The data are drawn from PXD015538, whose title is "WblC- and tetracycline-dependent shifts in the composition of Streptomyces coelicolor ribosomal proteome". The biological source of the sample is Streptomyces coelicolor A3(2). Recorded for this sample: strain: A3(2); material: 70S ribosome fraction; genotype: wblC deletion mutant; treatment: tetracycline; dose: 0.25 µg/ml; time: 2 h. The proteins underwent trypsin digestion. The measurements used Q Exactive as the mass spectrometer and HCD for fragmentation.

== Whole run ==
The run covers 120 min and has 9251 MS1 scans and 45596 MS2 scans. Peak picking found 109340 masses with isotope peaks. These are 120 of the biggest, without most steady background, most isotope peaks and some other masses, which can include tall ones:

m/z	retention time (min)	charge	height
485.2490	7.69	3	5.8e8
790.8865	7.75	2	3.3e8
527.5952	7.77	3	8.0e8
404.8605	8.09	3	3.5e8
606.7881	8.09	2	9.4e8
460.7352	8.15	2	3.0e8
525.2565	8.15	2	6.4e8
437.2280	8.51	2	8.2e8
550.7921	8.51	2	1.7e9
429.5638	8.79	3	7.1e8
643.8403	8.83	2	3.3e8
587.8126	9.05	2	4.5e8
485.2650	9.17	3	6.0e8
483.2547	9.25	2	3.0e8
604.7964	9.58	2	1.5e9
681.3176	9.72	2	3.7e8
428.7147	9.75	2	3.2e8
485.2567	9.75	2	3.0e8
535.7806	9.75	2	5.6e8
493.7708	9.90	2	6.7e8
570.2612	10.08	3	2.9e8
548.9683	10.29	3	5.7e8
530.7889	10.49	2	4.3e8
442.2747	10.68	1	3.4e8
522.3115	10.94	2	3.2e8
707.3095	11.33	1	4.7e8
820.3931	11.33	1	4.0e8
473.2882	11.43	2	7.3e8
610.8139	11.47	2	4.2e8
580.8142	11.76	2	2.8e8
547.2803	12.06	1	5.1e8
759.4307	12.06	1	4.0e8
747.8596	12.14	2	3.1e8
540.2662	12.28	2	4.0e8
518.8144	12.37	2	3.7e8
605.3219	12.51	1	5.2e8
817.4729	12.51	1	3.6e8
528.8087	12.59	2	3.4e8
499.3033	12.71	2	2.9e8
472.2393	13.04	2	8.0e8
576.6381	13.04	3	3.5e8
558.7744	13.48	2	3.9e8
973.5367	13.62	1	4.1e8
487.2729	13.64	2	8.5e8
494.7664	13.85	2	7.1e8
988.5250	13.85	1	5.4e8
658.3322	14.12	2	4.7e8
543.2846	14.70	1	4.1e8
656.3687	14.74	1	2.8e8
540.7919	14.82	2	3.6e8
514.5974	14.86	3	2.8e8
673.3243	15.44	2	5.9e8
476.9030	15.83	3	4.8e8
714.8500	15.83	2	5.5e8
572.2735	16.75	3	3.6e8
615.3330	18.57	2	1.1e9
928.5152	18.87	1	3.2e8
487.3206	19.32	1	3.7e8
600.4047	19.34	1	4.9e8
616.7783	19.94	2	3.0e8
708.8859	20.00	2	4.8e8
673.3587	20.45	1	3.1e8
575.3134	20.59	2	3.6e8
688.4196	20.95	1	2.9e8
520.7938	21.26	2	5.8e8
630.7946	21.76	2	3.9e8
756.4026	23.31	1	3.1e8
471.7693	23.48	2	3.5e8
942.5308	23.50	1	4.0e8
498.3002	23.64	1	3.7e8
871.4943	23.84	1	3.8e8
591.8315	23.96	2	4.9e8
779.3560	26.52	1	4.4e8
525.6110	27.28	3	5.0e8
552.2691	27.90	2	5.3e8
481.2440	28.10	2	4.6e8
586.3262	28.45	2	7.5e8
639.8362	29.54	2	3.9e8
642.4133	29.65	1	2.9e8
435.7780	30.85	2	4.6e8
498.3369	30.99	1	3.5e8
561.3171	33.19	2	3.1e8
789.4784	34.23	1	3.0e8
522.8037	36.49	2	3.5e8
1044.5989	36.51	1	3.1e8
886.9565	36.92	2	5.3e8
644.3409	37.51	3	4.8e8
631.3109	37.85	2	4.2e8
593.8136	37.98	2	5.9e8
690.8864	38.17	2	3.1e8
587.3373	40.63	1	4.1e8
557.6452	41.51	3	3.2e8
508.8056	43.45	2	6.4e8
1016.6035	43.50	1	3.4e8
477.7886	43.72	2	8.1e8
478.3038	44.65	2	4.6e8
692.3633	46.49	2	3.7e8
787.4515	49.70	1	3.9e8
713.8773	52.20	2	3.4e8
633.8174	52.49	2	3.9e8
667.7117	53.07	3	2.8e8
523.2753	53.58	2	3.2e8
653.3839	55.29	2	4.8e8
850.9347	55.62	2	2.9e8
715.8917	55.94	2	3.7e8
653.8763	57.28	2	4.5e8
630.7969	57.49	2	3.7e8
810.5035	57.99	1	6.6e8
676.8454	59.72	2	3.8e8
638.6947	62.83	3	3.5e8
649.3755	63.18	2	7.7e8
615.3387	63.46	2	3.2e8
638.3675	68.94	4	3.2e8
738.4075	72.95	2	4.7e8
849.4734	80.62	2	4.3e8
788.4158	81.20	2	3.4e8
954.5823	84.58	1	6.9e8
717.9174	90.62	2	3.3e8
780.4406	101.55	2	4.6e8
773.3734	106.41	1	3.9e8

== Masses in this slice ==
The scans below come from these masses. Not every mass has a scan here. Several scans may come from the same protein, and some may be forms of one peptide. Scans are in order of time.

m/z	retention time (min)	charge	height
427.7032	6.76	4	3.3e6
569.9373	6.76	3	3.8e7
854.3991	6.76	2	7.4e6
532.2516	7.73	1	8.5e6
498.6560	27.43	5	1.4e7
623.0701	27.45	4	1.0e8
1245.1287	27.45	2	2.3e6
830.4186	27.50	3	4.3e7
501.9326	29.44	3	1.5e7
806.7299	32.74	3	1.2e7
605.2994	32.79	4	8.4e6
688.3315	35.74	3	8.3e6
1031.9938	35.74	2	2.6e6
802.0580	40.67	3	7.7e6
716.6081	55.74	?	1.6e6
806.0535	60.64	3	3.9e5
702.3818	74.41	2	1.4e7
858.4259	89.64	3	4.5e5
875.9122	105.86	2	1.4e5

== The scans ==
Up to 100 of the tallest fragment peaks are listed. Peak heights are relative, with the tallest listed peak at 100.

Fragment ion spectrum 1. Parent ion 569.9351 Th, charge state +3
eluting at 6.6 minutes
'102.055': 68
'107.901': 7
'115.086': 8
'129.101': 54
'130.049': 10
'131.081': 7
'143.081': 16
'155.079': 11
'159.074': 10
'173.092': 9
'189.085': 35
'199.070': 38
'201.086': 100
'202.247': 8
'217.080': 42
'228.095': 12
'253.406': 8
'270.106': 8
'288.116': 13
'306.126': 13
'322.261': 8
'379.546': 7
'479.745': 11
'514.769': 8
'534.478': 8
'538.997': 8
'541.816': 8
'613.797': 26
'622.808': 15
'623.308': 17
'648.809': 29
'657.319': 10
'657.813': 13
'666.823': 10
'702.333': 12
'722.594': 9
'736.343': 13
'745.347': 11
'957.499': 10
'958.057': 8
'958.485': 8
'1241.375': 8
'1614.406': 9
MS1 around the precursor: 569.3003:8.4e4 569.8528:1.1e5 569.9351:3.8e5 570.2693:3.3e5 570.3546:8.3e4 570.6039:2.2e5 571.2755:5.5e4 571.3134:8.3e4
Peak assignments: y2-H2O 201.086; E immonium 102.055; b12-H2O^2 613.797; b12^2+i 623.308; b12^2 622.808; b15-H2O^2 736.343; b13-NH3^2 657.813; y3-H2O 288.116; y3 306.126; b15^2 745.347; b9 957.499; b13-H2O^2 657.319; b10^2 514.769
Best match: KADKKDEAAAESSASEA
Probability: 90%

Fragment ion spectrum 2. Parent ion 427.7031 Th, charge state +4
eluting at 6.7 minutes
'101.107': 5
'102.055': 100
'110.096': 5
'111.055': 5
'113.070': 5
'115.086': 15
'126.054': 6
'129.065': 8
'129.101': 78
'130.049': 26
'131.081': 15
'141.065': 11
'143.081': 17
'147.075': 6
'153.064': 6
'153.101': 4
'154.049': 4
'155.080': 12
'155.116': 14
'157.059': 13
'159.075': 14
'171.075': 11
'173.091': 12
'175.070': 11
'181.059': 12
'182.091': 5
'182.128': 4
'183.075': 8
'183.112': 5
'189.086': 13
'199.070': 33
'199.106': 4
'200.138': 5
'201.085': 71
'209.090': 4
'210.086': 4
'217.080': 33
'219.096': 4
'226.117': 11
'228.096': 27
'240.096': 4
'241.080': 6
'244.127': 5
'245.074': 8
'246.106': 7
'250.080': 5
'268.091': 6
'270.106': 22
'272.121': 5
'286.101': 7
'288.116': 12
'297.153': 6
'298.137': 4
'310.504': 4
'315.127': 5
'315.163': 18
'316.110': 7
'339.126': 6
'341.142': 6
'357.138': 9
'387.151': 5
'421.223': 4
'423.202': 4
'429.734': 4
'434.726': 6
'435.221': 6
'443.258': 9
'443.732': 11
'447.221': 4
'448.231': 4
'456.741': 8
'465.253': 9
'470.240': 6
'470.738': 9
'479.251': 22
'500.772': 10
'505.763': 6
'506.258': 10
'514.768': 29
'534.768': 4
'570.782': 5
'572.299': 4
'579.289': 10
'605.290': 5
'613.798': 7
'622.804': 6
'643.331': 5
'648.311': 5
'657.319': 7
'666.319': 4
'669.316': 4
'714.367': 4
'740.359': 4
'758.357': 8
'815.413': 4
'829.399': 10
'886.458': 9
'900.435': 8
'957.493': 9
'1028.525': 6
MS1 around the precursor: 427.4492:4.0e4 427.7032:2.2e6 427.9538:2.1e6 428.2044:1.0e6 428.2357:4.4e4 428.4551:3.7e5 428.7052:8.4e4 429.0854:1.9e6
The same neutral mass as scan 1, at another charge and at about the same time. Recurring here: that scan's b9, b10^2 and b12^2.
Peak assignments: E immonium 102.055; y2-H2O 201.085; b10^2 514.768; int SSA-H2O 228.096; b9^2 479.251; b3 315.163; y3-H2O 288.116; b8^2 443.732; b10-NH3^2 506.258; b11^2 579.289; b4 443.258; b9 957.493; b8 886.458; b9-NH3^2 470.738; b13-H2O^2 657.319; int DEA 316.110; b12-H2O^2 613.798; int SSA 246.106; b10 1028.525; b10-H2O^2 505.763; b3-H2O 297.153; b12^2 622.804; b8-NH3^2 435.221; b8-H2O^2 434.726; b9-H2O^2 470.240; int DEAA 387.151; b2 200.138; a1 101.107; int EAA 272.121; b2-NH3 183.112; b13^2 666.319; b7 815.413; p-H2O^4 423.202; b2-H2O 182.128; b3-NH3 298.137; y2 219.096
Best match: KADKKDEAAAESSASEA
Probability: 99%

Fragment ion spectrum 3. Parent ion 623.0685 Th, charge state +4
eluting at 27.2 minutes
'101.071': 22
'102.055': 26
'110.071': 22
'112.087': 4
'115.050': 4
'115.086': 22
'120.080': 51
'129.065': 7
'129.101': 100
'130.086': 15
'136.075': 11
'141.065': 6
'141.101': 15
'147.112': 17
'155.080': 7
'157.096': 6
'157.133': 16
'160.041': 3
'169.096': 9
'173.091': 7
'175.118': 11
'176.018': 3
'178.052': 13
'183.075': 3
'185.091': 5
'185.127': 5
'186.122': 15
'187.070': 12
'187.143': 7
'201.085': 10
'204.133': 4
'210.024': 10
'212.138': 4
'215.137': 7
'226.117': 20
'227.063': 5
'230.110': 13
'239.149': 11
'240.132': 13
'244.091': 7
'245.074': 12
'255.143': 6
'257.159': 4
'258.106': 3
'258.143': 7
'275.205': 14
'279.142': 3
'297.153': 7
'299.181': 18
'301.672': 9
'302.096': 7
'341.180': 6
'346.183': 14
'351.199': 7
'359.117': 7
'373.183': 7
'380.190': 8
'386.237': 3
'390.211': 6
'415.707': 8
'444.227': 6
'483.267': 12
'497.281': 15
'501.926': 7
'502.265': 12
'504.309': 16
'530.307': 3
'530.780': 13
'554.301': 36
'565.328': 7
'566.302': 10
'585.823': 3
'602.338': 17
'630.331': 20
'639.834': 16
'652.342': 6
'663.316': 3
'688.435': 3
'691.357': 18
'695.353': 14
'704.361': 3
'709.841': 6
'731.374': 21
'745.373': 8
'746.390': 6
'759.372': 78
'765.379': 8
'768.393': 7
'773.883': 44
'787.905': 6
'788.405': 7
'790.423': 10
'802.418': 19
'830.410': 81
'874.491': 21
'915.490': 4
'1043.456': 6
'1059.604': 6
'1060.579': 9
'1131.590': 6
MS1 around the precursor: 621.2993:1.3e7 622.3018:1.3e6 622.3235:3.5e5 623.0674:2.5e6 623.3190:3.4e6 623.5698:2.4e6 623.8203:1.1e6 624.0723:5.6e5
Peak assignments: y1-H2O 129.101; b8 830.410; b7 759.372; F immonium 120.080; y15^2 773.883; E immonium 102.055; Q immonium 101.071; a2 115.086; a7 731.374; y8 874.491; b6 630.331; a8 802.418; b3 299.181; y1 147.112; a6 602.338; y4 504.309; y1-NH3 130.086; y2 275.205; b5 483.267; b8^2 415.707; y14^2 745.373; b7^2 380.190; int GGE 244.091; int GED 302.096; int GGED 359.117; y10 1059.604; y12^2 652.342; R-NH3 immonium 112.087; int GEA 258.106; y10^2 530.307; y3-NH3 386.237; y11-H2O^2 585.823; y6 688.435
Best match: AARPSFEAIGGEDEGKGEAITQKK
Probability: 99%

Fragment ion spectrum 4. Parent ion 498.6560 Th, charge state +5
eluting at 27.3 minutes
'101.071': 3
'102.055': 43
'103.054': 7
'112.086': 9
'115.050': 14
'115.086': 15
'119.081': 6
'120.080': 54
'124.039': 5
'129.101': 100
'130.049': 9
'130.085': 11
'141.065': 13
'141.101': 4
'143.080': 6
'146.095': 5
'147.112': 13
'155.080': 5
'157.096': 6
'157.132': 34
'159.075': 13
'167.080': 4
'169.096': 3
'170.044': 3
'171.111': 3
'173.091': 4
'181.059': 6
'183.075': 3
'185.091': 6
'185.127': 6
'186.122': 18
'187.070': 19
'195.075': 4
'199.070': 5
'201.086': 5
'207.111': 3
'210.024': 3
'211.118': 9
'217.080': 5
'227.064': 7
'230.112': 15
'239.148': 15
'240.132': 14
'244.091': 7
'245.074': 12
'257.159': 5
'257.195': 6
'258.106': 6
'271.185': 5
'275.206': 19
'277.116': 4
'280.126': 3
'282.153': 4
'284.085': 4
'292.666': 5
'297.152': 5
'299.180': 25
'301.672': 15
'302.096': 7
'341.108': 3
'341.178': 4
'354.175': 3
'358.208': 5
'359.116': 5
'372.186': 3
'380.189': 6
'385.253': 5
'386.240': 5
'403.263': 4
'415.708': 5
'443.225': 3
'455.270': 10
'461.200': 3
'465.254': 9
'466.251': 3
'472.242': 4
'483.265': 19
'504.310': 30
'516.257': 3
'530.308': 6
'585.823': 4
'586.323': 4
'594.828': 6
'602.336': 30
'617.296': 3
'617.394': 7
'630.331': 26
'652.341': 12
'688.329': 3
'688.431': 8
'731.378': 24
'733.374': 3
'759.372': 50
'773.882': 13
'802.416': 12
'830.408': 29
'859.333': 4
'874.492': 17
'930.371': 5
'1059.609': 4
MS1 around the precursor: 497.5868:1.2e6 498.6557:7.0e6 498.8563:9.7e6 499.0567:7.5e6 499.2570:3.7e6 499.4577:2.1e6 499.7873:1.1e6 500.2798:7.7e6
The same neutral mass as scan 3, in a different charge state and at about the same time. Shared peaks include scan 3's y2, y4, y6, y8, y10, y10^2, y12^2 and y15^2.
Peak assignments: y1-H2O 129.101; F immonium 120.080; b7 759.372; E immonium 102.055; a6 602.336; y4 504.310; b8 830.408; b6 630.331; b3 299.180; a7 731.378; y2 275.206; b5 483.265; y8 874.492; a2 115.086; y15^2 773.882; y1 147.112; y12^2 652.341; a8 802.416; y1-NH3 130.085; a5 455.270; R-NH3 immonium 112.086; b5-H2O 465.254; y6 688.431; y5 617.394; int GED 302.096; int GGE 244.091; y10^2 530.308; int GEA 258.106; b7^2 380.189; y11^2 594.828; y2-H2O 257.195; b2 143.080; a3 271.185; y3-NH3 386.240; y3-H2O 385.253; int TQK 358.208; int GGED 359.116; b8^2 415.708; y11-H2O^2+i 586.323; b3-NH3 282.153; y3 403.263; y11-H2O^2 585.823; int GED-H2O 284.085; y10 1059.609; Q immonium 101.071; int PSFE 461.200; y15^3 516.257; int EGKG 372.186
Best match: AARPSFEAIGGEDEGKGEAITQKK
Probability: 99%

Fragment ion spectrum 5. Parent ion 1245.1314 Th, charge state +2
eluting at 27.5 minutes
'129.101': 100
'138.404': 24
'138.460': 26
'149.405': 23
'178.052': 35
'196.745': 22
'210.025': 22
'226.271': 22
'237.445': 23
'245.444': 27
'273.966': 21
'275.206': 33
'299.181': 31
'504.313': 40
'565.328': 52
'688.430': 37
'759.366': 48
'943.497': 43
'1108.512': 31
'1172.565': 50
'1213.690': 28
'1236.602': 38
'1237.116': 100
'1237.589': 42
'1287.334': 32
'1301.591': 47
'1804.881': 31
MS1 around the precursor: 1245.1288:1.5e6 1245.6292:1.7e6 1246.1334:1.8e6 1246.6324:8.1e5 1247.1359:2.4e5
The same neutral mass as scan 3, at another charge and at about the same time. Shared peaks include that scan's b3, b7, y2, y4 and y6.
Peak assignments: y1-H2O 129.101; b7 759.366; b13 1301.591; b9 943.497; y4 504.313; p-NH3^2 1236.602; y6 688.430; y2 275.206; b3 299.181
Best match: AARPSFEAIGGEDEGKGEAITQKK
Probability: 90%

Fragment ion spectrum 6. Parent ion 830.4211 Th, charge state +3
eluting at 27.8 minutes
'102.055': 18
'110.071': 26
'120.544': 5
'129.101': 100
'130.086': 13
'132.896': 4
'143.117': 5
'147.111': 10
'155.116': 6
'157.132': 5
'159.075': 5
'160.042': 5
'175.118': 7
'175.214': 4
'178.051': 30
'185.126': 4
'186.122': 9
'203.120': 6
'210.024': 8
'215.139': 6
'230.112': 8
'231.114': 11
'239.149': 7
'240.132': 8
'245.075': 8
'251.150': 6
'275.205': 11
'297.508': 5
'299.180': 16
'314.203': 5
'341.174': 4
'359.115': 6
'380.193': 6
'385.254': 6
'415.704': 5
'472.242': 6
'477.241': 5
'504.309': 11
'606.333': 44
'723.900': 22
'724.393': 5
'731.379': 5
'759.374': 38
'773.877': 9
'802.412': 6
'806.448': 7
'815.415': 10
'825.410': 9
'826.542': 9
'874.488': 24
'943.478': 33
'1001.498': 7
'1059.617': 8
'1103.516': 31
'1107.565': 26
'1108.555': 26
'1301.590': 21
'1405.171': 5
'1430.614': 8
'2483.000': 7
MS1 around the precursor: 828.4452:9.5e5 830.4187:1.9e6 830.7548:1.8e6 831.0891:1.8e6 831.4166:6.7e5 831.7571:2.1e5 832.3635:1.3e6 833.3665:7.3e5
Same neutral mass as scan 4, at another charge and at about the same time. Shared peaks include scan 4's b7^2, b8^2, y1, y2, y4, y8, y10 and y15^2.
Peak assignments: y1-H2O 129.101; b7 759.374; b9 943.478; y8 874.488; b13 1301.590; E immonium 102.055; b3 299.180; y1-NH3 130.086; y2 275.205; y4 504.309; y1 147.111; y15^2 773.877; b14 1430.614; y10 1059.617; int GGED 359.115; b7^2 380.193; y3-H2O 385.254; b9^2 472.242; a7 731.379; b8^2 415.704
Best match: AARPSFEAIGGEDEGKGEAITQKK
Probability: 90%

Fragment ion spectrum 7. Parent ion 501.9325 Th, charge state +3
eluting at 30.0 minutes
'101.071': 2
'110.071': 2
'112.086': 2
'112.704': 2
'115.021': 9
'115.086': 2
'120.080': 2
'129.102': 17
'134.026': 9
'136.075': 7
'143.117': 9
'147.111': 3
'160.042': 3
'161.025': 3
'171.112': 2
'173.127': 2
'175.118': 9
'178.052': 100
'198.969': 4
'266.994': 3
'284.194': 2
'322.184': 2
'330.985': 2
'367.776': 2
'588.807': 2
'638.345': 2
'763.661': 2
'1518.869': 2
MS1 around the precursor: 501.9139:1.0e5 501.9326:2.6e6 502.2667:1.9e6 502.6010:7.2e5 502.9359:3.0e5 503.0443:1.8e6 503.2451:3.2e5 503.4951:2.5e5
Peak assignments: -
Best match: no peptide assigned

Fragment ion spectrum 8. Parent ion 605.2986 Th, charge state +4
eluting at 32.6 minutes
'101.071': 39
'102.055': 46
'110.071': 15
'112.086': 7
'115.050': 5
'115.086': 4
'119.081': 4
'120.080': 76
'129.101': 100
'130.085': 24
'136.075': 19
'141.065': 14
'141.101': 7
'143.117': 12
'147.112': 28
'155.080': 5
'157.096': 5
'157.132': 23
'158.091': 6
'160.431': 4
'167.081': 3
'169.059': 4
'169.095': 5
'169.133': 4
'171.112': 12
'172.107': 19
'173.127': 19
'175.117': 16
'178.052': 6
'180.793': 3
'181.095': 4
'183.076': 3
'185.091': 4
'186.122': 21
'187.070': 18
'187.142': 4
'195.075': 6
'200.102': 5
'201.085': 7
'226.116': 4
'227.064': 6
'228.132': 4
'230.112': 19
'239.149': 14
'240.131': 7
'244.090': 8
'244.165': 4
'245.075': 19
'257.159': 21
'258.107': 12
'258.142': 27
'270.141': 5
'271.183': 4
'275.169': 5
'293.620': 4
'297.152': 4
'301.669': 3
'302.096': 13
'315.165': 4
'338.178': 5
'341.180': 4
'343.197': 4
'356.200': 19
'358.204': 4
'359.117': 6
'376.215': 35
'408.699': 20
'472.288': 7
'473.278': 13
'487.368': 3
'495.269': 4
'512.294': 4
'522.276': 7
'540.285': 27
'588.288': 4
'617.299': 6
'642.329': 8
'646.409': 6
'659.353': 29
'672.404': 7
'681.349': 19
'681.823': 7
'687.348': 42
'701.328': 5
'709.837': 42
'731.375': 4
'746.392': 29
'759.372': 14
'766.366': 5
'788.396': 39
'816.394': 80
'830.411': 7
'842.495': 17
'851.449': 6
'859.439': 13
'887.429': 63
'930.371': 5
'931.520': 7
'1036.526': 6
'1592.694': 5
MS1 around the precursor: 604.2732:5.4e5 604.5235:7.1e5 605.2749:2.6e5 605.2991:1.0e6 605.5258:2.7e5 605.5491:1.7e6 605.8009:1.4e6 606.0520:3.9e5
Peak assignments: y1-H2O 129.101; b7 816.394; F immonium 120.080; b8 887.429; E immonium 102.055; y14^2 709.837; b6 687.348; a1 101.071; a7 788.396; y3 376.215; y7 746.392; a6 659.353; y1 147.112; b5 540.285; y2-NH3 258.142; y1-NH3 130.085; y2-H2O 257.159; int GK 186.122; b7^2 408.699; a2 172.107; int TQ 230.112; b3 356.200; int ED 245.075; int GE 187.070; int GED 302.096; a8 859.439; int IG-CO 143.117; int GEA 258.107; int IG 171.112; int GGE 244.090; R-NH3 immonium 112.086; b5-H2O 522.276; int EA 201.085; y9 931.520; int ED-H2O 227.064; int GGED 359.117; int GG 115.050; y14-NH3^2 701.328; b2 200.102; int PS-CO 157.096; y2 275.169; y11^2 588.288; int EGK-H2O 297.152; y3-H2O 358.204; int GE-H2O 169.059; int EGK 315.165; int IGG 228.132; int ITQ 343.197; int PS 185.091; int PS-H2O 167.081; int EA-H2O 183.076
Best match: [Carbamidomethyl]-AARPSFEAIGGEDEGKGEAITQK
Probability: 70%

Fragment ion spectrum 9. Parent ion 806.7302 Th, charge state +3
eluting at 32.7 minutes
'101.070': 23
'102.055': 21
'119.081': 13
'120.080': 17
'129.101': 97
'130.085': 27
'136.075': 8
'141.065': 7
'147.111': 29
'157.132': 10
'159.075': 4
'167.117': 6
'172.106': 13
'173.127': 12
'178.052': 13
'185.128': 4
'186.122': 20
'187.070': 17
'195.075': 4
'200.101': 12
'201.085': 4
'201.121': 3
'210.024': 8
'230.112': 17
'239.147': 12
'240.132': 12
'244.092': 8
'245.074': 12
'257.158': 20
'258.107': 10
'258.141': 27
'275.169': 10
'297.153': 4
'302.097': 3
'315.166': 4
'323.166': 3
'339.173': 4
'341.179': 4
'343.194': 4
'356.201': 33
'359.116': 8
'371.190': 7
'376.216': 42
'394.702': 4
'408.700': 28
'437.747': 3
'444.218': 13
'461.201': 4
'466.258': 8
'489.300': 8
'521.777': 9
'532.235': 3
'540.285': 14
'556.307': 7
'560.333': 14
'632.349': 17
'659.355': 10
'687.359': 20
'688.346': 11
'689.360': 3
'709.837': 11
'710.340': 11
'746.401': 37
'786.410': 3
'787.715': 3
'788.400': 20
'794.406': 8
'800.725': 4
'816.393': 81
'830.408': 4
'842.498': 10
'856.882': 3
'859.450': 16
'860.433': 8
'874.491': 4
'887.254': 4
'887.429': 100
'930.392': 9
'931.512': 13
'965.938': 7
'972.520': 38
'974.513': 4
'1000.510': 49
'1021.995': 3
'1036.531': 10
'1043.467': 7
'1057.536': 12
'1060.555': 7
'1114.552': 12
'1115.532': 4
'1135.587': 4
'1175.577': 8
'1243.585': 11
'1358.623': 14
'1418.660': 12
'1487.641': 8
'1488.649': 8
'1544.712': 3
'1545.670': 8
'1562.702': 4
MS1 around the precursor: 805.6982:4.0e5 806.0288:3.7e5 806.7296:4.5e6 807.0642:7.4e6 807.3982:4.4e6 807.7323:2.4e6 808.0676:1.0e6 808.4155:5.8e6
Peak assignments: b8 887.429; y1-H2O 129.101; b7 816.393; b9 1000.510; y3 376.216; a9 972.520; y7 746.401; b3 356.201; y1 147.111; b7^2 408.700; y2-NH3 258.141; y1-NH3 130.085; a1 101.070; E immonium 102.055; y2-H2O 257.158; int GK 186.122; a7 788.400; b6 687.359; int TQ 230.112; int GE 187.070; F immonium 120.080; y5 560.333; b13 1358.623; b5 540.285; a2 172.106; b8^2 444.218; y9 931.512; int ED 245.074; b11 1114.552; b2 200.101; y14 1418.660; b10 1057.536; y14^2+i 710.340; y14^2 709.837; b12 1243.585; int GEA 258.107; a6 659.355; int AI-CO 157.132; y2 275.169; y10-H2O^2 521.777; y4 489.300; y11 1175.577; int GGED 359.116; y9^2 466.258; int GGE 244.092; y10 1060.555; int EAIG 371.190; int EGK-H2O 297.153; p-H2O^3 800.725; int EA 201.085; y8 874.491; b3-NH3 339.173; int GE-CO 159.075; int ITQ 343.194; int PSFE 461.201; int AI 185.128; int EGK 315.166; int GED 302.097; b17-NH3^2 856.882; int PSFEA 532.235; b20^2 1021.995; y8^2 437.747
Best match: [Carbamidomethyl]-AARPSFEAIGGEDEGKGEAITQK
Probability: 75%

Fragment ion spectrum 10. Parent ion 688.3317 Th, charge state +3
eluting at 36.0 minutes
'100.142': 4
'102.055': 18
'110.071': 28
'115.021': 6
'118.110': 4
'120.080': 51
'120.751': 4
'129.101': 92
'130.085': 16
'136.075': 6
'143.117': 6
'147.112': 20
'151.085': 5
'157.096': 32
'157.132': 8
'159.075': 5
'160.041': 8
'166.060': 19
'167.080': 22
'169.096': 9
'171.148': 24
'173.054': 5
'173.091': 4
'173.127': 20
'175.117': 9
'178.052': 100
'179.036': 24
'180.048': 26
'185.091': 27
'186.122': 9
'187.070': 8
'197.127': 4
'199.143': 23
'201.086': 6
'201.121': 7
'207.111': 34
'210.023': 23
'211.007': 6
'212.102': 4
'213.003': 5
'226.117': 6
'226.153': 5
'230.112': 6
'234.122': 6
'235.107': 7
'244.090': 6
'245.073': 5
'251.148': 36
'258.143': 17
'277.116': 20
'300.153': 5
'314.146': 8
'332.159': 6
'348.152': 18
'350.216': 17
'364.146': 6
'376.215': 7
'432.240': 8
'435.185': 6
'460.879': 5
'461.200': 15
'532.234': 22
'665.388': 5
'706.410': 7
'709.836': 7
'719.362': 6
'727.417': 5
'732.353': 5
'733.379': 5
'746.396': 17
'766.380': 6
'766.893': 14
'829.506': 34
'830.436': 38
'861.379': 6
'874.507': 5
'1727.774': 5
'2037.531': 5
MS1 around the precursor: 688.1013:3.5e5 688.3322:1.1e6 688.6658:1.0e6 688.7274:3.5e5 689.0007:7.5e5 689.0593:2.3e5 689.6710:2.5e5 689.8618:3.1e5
Peak assignments: y1-H2O 129.101; F immonium 120.080; a2 157.096; b2 185.091; b2-H2O 167.080; b5 532.234; y1 147.112; int FEA 348.152; E immonium 102.055; y7 746.396; y2-NH3 258.143; y1-NH3 130.085; b4 461.200; b3-H2O 314.146; y3 376.215; y14^2 709.836; b3 332.159; int SFEA 435.185; y15^2 766.380; int SFE 364.146; int GGE 244.090; y8 874.507
Best match: PSFEAIGGEDEGKGEAITQK
Probability: 90%

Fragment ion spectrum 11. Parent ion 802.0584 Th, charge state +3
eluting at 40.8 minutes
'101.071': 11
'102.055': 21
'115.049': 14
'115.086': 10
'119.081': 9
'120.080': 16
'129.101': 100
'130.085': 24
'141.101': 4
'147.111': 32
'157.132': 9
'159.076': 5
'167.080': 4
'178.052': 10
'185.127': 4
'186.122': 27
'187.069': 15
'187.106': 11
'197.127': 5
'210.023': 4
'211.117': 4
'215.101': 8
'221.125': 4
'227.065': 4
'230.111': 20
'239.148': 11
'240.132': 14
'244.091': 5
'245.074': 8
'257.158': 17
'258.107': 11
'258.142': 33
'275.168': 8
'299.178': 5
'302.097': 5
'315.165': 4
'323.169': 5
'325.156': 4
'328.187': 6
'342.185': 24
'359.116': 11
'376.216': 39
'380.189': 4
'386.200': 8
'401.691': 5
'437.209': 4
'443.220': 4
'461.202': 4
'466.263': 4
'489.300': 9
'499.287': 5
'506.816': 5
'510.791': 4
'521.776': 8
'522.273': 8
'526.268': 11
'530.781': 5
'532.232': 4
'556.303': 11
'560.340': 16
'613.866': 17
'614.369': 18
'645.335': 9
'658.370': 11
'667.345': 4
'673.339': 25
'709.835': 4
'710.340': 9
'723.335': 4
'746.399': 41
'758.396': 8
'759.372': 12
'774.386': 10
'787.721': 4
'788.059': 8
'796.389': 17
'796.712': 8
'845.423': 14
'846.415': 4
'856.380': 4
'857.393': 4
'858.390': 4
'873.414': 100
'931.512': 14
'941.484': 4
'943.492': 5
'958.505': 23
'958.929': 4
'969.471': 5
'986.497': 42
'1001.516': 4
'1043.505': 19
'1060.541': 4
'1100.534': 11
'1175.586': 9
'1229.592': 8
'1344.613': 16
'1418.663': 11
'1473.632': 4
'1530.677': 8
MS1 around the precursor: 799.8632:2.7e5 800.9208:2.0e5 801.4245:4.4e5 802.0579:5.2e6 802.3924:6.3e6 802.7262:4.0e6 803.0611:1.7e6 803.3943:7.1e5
Against scan 10, the neutral mass is about 341.18 Da heavier. The peaks in common include that scan's y1, y3, y7 and y14^2. Moved by the same mass: scan 10's b2 to 526.268 (b5 here), b3 to 673.339 (b6 here), b5 to 873.414 (b8 here).
Peak assignments: y1-H2O 129.101; b8 873.414; b9 986.497; y7 746.399; y3 376.216; y2-NH3 258.142; y1 147.111; int GK 186.122; b6 673.339; b3 342.185; y1-NH3 130.085; a9 958.505; E immonium 102.055; int TQ 230.111; b10 1043.505; y2-H2O 257.158; p-NH3^3 796.389; y5 560.340; b13 1344.613; F immonium 120.080; int GE 187.069; a8 845.423; b1 115.049; y9 931.512; int GEA 258.107; y14 1418.663; b5 526.268; Q immonium 101.071; b11 1100.534; int GGED 359.116; y11 1175.586; y4 489.300; int AI-CO 157.132; y2 275.168; y10-NH3^2 522.273; y10-H2O^2 521.776; b15 1530.677; int KGEA 386.200; int ED 245.074; b12 1229.592; int GED 302.097; int GE-CO 159.076; b9-NH3 969.471; b7^2 401.691; int GGE 244.091; y10^2 530.781; int PSFE 461.202; y14^2 709.835; b14 1473.632; y9^2 466.263; b4-H2O^2 211.117; int AI 185.127; b17^2 858.390; int EGK 315.165; int PSFEA 532.232; b8-NH3 856.380; y10 1060.541; int ED-H2O 227.065; b3-NH3 325.156; b8^2 437.209
Best match: [Carbamyl]-AARPSFEAIGGEDEGKGEAITQK
Probability: 80%

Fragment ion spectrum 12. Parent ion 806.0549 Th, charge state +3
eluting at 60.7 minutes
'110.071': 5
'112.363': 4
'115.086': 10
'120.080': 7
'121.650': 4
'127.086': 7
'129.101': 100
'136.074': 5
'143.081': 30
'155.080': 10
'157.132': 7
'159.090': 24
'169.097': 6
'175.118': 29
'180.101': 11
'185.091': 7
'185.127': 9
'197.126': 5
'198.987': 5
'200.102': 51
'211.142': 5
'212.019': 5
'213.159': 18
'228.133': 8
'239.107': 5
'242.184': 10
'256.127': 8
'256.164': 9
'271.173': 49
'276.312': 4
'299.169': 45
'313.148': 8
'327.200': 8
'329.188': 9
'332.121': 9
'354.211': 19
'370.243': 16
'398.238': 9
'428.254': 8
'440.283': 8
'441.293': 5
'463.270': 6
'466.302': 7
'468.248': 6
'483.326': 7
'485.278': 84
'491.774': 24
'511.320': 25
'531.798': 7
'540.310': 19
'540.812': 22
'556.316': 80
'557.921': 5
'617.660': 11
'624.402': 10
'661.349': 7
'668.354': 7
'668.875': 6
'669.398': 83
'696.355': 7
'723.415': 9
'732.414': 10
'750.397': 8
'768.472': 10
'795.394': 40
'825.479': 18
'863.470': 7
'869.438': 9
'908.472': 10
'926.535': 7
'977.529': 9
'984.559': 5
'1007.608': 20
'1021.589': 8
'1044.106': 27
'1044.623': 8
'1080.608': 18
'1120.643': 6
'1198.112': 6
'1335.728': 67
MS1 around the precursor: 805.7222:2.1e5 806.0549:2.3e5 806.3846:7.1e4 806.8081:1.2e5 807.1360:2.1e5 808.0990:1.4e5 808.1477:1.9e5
Peak assignments: -
Best match: no reliable match

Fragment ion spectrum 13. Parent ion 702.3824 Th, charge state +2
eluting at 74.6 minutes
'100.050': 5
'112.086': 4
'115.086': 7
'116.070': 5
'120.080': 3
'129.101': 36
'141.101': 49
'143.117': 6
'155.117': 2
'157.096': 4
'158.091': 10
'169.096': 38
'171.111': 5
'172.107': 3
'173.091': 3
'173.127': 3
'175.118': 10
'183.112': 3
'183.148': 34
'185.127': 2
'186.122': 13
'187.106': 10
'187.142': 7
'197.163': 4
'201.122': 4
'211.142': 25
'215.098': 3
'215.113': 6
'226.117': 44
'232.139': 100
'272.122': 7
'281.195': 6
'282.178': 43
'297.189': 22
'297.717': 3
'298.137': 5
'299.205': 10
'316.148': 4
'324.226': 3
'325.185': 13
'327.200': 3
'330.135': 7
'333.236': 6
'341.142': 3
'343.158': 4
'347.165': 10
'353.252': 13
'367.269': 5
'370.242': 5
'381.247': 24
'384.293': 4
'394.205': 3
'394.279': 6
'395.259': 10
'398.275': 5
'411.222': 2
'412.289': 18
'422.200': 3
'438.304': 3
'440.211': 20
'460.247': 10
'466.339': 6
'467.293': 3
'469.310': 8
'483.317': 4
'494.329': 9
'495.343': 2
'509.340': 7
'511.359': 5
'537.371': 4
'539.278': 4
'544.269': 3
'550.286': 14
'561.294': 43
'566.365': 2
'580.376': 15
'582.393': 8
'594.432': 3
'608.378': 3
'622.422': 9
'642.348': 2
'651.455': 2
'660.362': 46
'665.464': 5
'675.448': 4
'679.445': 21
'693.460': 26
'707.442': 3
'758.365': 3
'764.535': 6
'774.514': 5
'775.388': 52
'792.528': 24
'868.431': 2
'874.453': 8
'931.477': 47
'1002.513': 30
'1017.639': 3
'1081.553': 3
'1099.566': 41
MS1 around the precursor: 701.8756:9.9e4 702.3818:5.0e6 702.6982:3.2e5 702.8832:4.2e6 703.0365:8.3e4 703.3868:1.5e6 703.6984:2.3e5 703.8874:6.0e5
Peak assignments: -
Best match: unknown

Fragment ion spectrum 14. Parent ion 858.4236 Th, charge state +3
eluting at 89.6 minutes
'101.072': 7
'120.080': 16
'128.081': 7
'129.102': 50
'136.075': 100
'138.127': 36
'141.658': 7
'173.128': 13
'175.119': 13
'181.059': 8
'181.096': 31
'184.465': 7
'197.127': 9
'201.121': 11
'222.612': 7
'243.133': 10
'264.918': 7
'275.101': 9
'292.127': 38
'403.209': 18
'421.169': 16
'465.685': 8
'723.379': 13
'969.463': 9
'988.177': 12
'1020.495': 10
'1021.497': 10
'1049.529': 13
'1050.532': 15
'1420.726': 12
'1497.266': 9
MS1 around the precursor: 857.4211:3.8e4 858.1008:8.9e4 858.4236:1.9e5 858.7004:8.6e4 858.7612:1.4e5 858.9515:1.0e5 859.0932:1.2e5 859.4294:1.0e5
Peak assignments: Y immonium 136.075; b2 292.127; y3 403.209; b3 421.169; F immonium 120.080; y9+i 1050.532; y1 175.119; y9 1049.529; y12 1420.726; int EI 243.133; b18-NH3^2 1020.495; b17-H2O^2 969.463; b2-NH3 275.101; Q immonium 101.072
Best match: YQEIVDFSGINEKGDFITLPMR isolated at M+1
Probability: 75%
Also possible: YQEIVDFSGIN[Deamidated]EKGDFITLPMR (10%)
The extra dalton could be deamidation or an isotope peak.

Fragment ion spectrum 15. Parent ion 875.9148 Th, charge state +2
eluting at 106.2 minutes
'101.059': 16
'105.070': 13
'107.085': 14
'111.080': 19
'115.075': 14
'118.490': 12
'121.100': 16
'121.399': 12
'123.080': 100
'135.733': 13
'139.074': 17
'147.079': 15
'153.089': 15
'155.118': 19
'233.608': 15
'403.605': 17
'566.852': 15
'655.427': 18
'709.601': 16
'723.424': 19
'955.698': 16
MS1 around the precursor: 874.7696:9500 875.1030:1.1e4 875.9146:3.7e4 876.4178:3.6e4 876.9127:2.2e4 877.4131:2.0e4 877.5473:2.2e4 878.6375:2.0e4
Peak assignments: -
Best match: unidentified

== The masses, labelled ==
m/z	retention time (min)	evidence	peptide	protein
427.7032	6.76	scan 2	KADKKDEAAAESSASEA	rpsP
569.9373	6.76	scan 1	KADKKDEAAAESSASEA	rpsP
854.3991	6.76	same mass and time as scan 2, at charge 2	KADKKDEAAAESSASEA	rpsP
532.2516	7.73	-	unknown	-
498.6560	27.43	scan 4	AARPSFEAIGGEDEGKGEAITQKK	rpsP
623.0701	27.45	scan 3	AARPSFEAIGGEDEGKGEAITQKK	rpsP
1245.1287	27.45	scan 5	AARPSFEAIGGEDEGKGEAITQKK	rpsP
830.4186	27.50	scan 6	AARPSFEAIGGEDEGKGEAITQKK	rpsP
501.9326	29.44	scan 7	unknown	-
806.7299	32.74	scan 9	[Carbamidomethyl]-AARPSFEAIGGEDEGKGEAITQK (uncertain)	rpsP, if the peptide is right
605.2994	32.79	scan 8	[Carbamidomethyl]-AARPSFEAIGGEDEGKGEAITQK (uncertain)	rpsP, if the peptide is right
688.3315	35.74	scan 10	PSFEAIGGEDEGKGEAITQK	rpsP
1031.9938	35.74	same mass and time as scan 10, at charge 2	PSFEAIGGEDEGKGEAITQK	rpsP
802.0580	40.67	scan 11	[Carbamyl]-AARPSFEAIGGEDEGKGEAITQK (uncertain)	rpsP, if the peptide is right
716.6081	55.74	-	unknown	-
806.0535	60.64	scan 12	unknown	-
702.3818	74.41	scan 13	unknown	-
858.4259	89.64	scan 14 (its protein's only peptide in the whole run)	YQEIVDFSGINEKGDFITLPMR isolated at M+1 (uncertain)	ABC transporter ATP-binding component (Q9X7V3) (rests on one peptide)
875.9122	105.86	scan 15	unknown	-

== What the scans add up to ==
- Scans 1, 2, 3, 4, 5, 6 and 10: 3 peptides of Small ribosomal subunit protein bS16 (rpsP, O69879). These scans cover residues 99-139 of its 139 residues. Scans 8, 9 and 11 may belong here too.